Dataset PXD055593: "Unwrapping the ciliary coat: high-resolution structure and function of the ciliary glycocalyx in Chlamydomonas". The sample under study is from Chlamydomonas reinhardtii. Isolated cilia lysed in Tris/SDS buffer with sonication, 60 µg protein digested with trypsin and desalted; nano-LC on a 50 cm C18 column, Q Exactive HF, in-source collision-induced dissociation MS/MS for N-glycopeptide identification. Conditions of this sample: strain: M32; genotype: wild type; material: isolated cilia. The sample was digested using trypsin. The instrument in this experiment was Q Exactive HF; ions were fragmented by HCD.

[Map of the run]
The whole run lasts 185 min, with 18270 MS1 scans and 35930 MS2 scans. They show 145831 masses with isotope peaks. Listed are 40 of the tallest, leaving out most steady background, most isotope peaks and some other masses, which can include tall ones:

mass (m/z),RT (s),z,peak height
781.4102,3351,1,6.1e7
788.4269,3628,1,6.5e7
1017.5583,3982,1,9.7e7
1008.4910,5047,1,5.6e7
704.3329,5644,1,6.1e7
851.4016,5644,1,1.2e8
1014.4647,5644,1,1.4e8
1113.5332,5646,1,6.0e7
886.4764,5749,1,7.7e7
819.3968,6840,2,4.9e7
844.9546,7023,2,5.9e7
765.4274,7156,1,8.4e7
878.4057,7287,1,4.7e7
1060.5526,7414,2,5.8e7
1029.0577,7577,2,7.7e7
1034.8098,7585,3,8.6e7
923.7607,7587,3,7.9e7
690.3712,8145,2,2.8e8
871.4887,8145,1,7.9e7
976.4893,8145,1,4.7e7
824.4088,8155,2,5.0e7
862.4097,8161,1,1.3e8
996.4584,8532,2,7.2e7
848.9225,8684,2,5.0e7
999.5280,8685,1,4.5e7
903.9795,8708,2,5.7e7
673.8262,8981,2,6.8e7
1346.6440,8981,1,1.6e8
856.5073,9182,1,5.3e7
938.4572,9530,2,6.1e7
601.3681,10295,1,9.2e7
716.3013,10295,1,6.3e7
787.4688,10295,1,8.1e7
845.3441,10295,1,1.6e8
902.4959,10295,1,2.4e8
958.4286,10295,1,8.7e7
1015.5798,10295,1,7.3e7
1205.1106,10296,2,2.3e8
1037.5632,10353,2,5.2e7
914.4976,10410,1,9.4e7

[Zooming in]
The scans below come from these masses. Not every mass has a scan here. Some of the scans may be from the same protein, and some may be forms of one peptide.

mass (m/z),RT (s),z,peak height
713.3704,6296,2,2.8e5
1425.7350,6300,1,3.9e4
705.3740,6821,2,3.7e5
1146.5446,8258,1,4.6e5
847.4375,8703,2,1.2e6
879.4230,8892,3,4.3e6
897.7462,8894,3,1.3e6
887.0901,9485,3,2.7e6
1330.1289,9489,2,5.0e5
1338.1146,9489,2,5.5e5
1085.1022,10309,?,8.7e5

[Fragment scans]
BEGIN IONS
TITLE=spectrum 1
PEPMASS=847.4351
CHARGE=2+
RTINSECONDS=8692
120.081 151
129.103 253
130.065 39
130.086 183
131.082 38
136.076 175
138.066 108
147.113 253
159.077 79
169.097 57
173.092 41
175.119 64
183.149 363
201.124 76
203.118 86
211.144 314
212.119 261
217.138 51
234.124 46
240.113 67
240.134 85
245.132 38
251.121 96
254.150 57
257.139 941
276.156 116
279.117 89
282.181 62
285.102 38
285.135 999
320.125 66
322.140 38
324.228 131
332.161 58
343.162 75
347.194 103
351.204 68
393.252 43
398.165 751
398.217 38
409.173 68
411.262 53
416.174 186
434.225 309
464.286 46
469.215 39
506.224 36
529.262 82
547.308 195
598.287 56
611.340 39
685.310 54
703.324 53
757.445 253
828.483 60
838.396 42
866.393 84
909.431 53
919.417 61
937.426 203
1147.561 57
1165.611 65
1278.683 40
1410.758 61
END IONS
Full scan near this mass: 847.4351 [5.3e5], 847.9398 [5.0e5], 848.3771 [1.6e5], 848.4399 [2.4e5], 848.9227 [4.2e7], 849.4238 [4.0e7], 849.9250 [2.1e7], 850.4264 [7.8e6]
Candidate sequences:
#1 HFMLSSYAPIISAEK	near certain, 99%
From: Tubulin alpha-1 chain (TUBA1, P09204) (or a close relative)
Assigned peaks:
m/z 285.14: b2
m/z 257.14: a2
m/z 398.17: b3-H2O
m/z 183.15: int PI-CO
m/z 211.14: int PI
m/z 434.23: y4
m/z 129.10: y1-H2O
m/z 757.45: y7
m/z 147.11: y1
m/z 937.43: b8
m/z 547.31: y5
m/z 416.17: b3
m/z 130.09: y1-NH3
m/z 136.08: immonium Y
m/z 120.08: immonium F
m/z 324.23: int PII
m/z 276.16: y2
m/z 347.19: y3
m/z 251.12: int FM-CO
m/z 279.12: int FM
m/z 866.39: b7
m/z 529.26: b4
m/z 159.08: int SA
m/z 201.12: int LS
m/z 409.17: int SSYA
m/z 1165.61: y11
m/z 282.18: int API
m/z 919.42: b8-H2O
m/z 828.48: y8
m/z 332.16: int MLS
m/z 169.10: int AP
m/z 1147.56: b10
m/z 598.29: b5-H2O
m/z 685.31: b6-H2O
m/z 703.32: b6
m/z 909.43: a8
m/z 411.26: int PIIS
m/z 217.14: int ML-CO
m/z 838.40: a7
m/z 1278.68: y12
m/z 611.34: int PIISAE
m/z 469.22: b8²⁺
m/z 322.14: int SYA
m/z 131.08: int SA-CO
m/z 245.13: int ML

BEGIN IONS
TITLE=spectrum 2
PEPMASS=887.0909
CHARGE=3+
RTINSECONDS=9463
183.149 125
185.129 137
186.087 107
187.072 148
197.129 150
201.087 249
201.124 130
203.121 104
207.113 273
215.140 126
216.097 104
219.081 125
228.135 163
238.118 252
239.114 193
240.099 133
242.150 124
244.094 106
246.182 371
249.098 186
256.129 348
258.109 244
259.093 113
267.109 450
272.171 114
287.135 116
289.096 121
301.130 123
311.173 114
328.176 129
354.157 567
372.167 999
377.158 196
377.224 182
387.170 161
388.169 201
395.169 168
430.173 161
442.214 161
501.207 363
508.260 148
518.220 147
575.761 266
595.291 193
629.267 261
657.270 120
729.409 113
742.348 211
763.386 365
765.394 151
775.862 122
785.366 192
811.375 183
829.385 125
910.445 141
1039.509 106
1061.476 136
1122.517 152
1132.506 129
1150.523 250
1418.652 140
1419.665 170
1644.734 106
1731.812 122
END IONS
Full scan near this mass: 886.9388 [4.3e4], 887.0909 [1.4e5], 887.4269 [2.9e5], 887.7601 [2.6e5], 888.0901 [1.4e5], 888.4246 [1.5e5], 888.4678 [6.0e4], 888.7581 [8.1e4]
Candidate sequences:
#1 AYHEQLSVAEITNAAFEPASMMVK with a sodium ion in place of a proton (+21.982 Da) (unlocalised)	very likely, 90%
From: Tubulin alpha-1 chain (TUBA1, P09204) (or a close relative)
Assigned peaks:
m/z 372.17: b3
m/z 354.16: b3-H2O
m/z 246.18: y2
m/z 763.39: y7
m/z 501.21: b4
m/z 256.13: int PAS
m/z 207.11: a2
m/z 629.27: b5
m/z 238.12: int PAS-H2O
m/z 742.35: b6
m/z 377.16: int HEQ-H2O
m/z 595.29: y5
m/z 811.38: b7-H2O
m/z 377.22: y3
m/z 1419.67: y13 isotope
m/z 395.17: int HEQ
m/z 387.17: int PASM
m/z 430.17: int YHE
m/z 508.26: y4
m/z 910.45: b8-H2O
m/z 1418.65: y13
m/z 1061.48: y9
m/z 1132.51: y10
m/z 829.39: b7
m/z 1731.81: y16
m/z 287.14: int TNA

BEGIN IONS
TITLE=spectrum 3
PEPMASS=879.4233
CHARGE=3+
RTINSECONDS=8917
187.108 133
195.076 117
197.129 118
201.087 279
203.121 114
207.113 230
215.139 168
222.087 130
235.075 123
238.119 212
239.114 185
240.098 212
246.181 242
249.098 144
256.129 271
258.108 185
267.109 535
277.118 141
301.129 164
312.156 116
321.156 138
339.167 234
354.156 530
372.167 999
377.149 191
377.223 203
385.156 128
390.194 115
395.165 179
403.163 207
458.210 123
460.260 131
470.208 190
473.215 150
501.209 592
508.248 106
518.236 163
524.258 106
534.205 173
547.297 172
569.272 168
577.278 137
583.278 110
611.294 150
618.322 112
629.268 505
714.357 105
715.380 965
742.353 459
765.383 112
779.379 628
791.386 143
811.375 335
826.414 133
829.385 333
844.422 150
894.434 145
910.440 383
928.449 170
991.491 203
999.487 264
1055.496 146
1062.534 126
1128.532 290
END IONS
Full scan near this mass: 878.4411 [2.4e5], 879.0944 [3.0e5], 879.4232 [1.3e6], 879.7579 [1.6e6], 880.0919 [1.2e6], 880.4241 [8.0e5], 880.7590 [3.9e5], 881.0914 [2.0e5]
Compared with scan 2, this peptide measures about 23.00 Da lighter. Recurring here: scan 2's b3, b4, b5, b6, b7, y2 and y3.
Candidate sequences:
#1 AYHEQLSVAEITN[Ammonia-loss]AAFEPASM[Oxidation]MVK	toss-up, 60%
#2 AYHEQLSVAEITN[Ammonia-loss]AAFEPASMM[Oxidation]VK	long shot, 10%
Same sequence; the site is what is uncertain.
From: Tubulin alpha-1 chain (TUBA1, P09204) (or a close relative), if the peptide is right
Assigned peaks for the leading candidate:
m/z 372.17: b3
m/z 715.38: y7-CH4SO
m/z 779.38: y7
m/z 501.21: b4
m/z 267.11: int HE
m/z 354.16: b3-H2O
m/z 629.27: b5
m/z 742.35: b6
m/z 910.44: b8-H2O
m/z 811.38: b7-H2O
m/z 829.39: b7
m/z 1128.53: b10
m/z 201.09: int AE
m/z 256.13: int PAS
m/z 999.49: b9
m/z 246.18: y2
m/z 207.11: a2
m/z 238.12: int PAS-H2O
m/z 240.10: int N[Ammonia-loss]AA
m/z 403.16: int PASM[Oxidation]
m/z 991.49: y9-CH4SO
m/z 377.22: y3
m/z 258.11: int EQ
m/z 239.11: int HE-CO
m/z 395.17: int HEQ
m/z 534.21: int PASM[Oxidation]M
m/z 928.45: b8
m/z 215.14: int IT
m/z 301.13: int YH
m/z 473.22: a4
m/z 611.29: y5
m/z 844.42: y8-CH4SO
m/z 1055.50: y9
m/z 249.10: int HE-H2O
m/z 791.39: b15²⁺
m/z 277.12: int FE
m/z 187.11: int SV
m/z 460.26: y4-CH4SO
m/z 1062.53: y10-CH4SO
m/z 235.08: int SM[Oxidation]
m/z 197.13: int IT-H2O
m/z 312.16: int ITN[Ammonia-loss]
m/z 390.19: y7²⁺
m/z 508.25: int HEQL
m/z 524.26: y4
m/z 714.36: a6

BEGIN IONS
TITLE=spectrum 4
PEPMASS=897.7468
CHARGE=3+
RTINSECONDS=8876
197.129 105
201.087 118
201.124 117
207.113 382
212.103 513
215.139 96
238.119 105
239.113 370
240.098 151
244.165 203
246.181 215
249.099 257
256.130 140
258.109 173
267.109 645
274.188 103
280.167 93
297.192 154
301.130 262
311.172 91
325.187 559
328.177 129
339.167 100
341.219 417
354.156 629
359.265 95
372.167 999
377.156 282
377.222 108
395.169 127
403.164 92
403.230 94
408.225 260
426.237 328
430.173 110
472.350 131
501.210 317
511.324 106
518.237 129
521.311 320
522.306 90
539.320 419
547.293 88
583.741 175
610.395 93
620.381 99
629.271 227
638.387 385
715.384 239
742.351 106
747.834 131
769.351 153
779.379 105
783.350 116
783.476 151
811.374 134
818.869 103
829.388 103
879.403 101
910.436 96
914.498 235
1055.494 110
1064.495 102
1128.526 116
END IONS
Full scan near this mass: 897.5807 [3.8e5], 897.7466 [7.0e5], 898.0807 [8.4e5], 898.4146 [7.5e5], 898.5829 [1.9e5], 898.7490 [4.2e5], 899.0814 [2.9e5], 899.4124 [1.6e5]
Against scan 2, this peptide measures about 31.97 Da heavier. Recurring here: scan 2's b3, b4, b5, b6, b7, y2 and y3.
Candidate sequences:
#1 AYHEQLSVAEITNAAFEPASM[Oxidation]MVK + a calcium ion in place of two protons (+37.947 Da) (site open)	likely, 80%
#2 AYHEQLSVAEITNAAFEPASMM[Oxidation]VK and a calcium ion in place of two protons (+37.947 Da), position not fixed by the fragments	long shot, 10%
Same sequence; the site is what is uncertain.
From: Tubulin alpha-1 chain (TUBA1, P09204) (or a close relative)
Assigned peaks for the leading candidate:
m/z 372.17: b3
m/z 354.16: b3-H2O
m/z 207.11: a2
m/z 501.21: b4
m/z 377.16: int HEQ-H2O
m/z 715.38: y7-CH4SO
m/z 629.27: b5
m/z 246.18: y2
m/z 583.74: b10²⁺
m/z 256.13: int PAS
m/z 811.37: b7-H2O
m/z 747.83: b13²⁺
m/z 395.17: int HEQ
m/z 783.35: b14²⁺
m/z 430.17: int YHE
m/z 1055.49: y9
m/z 377.22: y3
m/z 742.35: b6
m/z 779.38: y7
m/z 238.12: int PAS-H2O
m/z 829.39: b7
m/z 818.87: b15²⁺
m/z 910.44: b8-H2O
m/z 403.16: int PASM[Oxidation]
m/z 547.29: y5-CH4SO

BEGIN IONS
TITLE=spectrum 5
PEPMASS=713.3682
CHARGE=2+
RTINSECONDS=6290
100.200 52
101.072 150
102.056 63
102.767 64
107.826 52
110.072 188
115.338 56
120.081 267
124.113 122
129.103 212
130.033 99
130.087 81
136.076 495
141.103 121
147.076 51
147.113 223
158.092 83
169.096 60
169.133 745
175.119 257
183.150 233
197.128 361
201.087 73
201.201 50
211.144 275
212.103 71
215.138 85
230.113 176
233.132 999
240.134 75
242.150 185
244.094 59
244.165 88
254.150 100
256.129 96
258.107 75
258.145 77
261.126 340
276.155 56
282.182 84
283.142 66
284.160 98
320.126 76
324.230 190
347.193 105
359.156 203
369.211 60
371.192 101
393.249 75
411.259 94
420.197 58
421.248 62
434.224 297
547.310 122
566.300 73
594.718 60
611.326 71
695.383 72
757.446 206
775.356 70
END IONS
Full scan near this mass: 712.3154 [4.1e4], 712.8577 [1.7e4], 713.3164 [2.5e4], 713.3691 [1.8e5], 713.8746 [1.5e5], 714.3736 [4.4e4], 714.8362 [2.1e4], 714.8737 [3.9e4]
Compared with scan 1, this peptide measures about 268.13 Da lighter. The peaks in common include scan 1's y1, y2, y3, y4, y5 and y7. Moved by the same mass: scan 1's b4 to 261.13 (b2 here).
Candidate sequences:
#1 M[Oxidation]LSSYAPIISAEK	near certain, 99%
From: Tubulin alpha-1 chain (TUBA1, P09204) (or a close relative)
Assigned peaks:
m/z 233.13: a2
m/z 136.08: immonium Y
m/z 197.13: b2-CH4SO
m/z 261.13: b2
m/z 434.22: y4
m/z 147.11: y1
m/z 129.10: y1-H2O
m/z 757.45: y7
m/z 324.23: int PII
m/z 547.31: y5
m/z 347.19: y3
m/z 371.19: b4-CH4SO
m/z 284.16: b3-CH4SO
m/z 411.26: int PIIS
m/z 282.18: int API
m/z 130.09: y1-NH3
m/z 258.15: y2-H2O
m/z 102.06: immonium E
m/z 276.16: y2

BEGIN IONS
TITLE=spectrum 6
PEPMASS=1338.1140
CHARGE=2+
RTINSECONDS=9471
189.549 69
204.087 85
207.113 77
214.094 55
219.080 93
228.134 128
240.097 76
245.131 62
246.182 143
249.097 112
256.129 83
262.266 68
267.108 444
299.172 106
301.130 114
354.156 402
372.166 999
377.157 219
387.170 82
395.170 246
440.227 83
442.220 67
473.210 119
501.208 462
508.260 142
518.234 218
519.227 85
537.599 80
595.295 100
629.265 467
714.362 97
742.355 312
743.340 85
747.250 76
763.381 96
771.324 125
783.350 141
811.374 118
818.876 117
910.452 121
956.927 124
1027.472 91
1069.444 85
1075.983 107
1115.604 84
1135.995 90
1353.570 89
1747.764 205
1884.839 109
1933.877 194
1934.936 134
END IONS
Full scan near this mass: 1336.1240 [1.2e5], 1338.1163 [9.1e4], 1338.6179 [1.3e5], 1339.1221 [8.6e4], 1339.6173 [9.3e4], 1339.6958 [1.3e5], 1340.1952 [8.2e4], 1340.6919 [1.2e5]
Candidate sequences:
#1 AYHEQLSVAEITNAAFEPASMMVK, carrying a calcium ion in place of two protons (+37.947 Da) at an undetermined site	toss-up, 40%
From: Tubulin alpha-1 chain (TUBA1, P09204) (or a close relative), if the peptide is right
Assigned peaks:
m/z 372.17: b3
m/z 629.27: b5
m/z 501.21: b4
m/z 267.11: int HE
m/z 354.16: b3-H2O
m/z 742.36: b6
m/z 395.17: int HEQ
m/z 377.16: int HEQ-H2O
m/z 1747.76: y16
m/z 1933.88: y18
m/z 246.18: y2
m/z 508.26: y4
m/z 783.35: b14²⁺
m/z 956.93: b17²⁺
m/z 910.45: b8-H2O
m/z 811.37: b7-H2O
m/z 818.88: b15²⁺
m/z 301.13: int YH
m/z 249.10: int HE-H2O
m/z 1075.98: b20-NH3²⁺
m/z 595.30: y5
m/z 714.36: a6
m/z 763.38: y7
m/z 219.08: int SM
m/z 256.13: int PAS
m/z 387.17: int PASM
m/z 207.11: a2

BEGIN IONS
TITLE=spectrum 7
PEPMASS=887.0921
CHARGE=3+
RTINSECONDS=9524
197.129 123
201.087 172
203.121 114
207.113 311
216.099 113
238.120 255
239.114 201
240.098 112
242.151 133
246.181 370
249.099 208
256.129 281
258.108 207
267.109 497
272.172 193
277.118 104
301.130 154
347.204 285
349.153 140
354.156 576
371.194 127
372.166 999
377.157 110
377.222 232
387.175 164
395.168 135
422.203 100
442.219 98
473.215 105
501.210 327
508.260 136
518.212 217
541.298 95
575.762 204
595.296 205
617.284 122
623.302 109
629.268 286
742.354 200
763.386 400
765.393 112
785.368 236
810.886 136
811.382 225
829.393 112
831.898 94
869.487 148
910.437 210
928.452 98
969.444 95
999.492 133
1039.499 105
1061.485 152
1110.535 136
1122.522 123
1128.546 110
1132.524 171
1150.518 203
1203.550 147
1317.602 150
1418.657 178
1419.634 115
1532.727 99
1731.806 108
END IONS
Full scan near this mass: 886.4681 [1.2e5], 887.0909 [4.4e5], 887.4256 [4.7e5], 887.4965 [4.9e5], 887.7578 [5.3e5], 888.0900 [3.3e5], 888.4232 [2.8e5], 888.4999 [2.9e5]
Candidate sequences: none found

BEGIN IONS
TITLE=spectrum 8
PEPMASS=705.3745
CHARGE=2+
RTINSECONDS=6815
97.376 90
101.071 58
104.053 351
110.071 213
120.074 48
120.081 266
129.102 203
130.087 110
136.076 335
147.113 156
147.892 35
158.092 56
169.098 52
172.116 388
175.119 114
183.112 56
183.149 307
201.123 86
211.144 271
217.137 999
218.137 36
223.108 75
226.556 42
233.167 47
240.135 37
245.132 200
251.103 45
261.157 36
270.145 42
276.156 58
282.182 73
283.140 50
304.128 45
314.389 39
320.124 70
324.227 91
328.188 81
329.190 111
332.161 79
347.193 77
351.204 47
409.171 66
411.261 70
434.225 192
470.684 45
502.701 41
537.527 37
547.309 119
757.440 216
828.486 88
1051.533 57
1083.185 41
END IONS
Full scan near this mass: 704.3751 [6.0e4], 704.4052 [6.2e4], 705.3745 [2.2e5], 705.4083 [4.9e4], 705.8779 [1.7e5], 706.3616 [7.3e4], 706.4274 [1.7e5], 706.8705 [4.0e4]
Relative to scan 5, the neutral mass is about 15.99 Da lighter. The peaks in common include that scan's y1, y2, y3, y4, y5 and y7. Moved by the same mass: scan 5's b2 to 245.13.
Candidate sequences:
#1 MLSSYAPIISAEK	near certain, 99%
From: Tubulin alpha-1 chain (TUBA1, P09204) (or a close relative)
Assigned peaks:
m/z 217.14: a2
m/z 104.05: immonium M
m/z 136.08: immonium Y
m/z 183.15: int PI-CO
m/z 211.14: int PI
m/z 757.44: y7
m/z 129.10: y1-H2O
m/z 245.13: b2
m/z 434.23: y4
m/z 147.11: y1
m/z 547.31: y5
m/z 130.09: y1-NH3
m/z 324.23: int PII
m/z 828.49: y8
m/z 201.12: int LS
m/z 332.16: b3
m/z 347.19: y3
m/z 223.11: int SY-CO
m/z 282.18: int API
m/z 411.26: int PIIS
m/z 409.17: int SSYA
m/z 276.16: y2
m/z 183.11: int LS-H2O
m/z 169.10: int AP
m/z 251.10: int SY
m/z 218.14: a2 isotope

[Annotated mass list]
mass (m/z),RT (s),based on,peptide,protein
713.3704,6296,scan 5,M[Oxidation]LSSYAPIISAEK,TUBA1 (or a close relative)
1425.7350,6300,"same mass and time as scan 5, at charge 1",M[Oxidation]LSSYAPIISAEK,TUBA1 (or a close relative)
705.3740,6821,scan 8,MLSSYAPIISAEK,TUBA1 (or a close relative)
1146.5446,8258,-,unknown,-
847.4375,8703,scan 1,HFMLSSYAPIISAEK,TUBA1 (or a close relative)
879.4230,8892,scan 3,AYHEQLSVAEITN[Ammonia-loss]AAFEPASM[Oxidation]MVK (uncertain),"TUBA1 (or a close relative), if the peptide is right"
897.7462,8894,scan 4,"AYHEQLSVAEITNAAFEPASM[Oxidation]MVK, carrying a calcium ion in place of two protons (+37.947 Da) at an undetermined site (site uncertain)",TUBA1 (or a close relative)
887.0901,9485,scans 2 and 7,"AYHEQLSVAEITNAAFEPASMMVK and a sodium ion in place of a proton (+21.982 Da), position not fixed by the fragments",TUBA1 (or a close relative)
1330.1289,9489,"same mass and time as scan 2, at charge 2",AYHEQLSVAEITNAAFEPASMMVK with a sodium ion in place of a proton (+21.982 Da); the site is not settled,TUBA1 (or a close relative)
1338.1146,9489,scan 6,"AYHEQLSVAEITNAAFEPASMMVK and a calcium ion in place of two protons (+37.947 Da), position not fixed by the fragments (only a guess)","TUBA1 (or a close relative), if the peptide is right"
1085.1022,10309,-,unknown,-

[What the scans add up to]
- Scans 1, 2, 4, 5 and 8: 3 peptides of Tubulin alpha-1 chain (TUBA1, P09204). These scans cover residues 266-304 of its 451 residues. Each could also come from a close relative. Scans 3 and 6 may belong here too.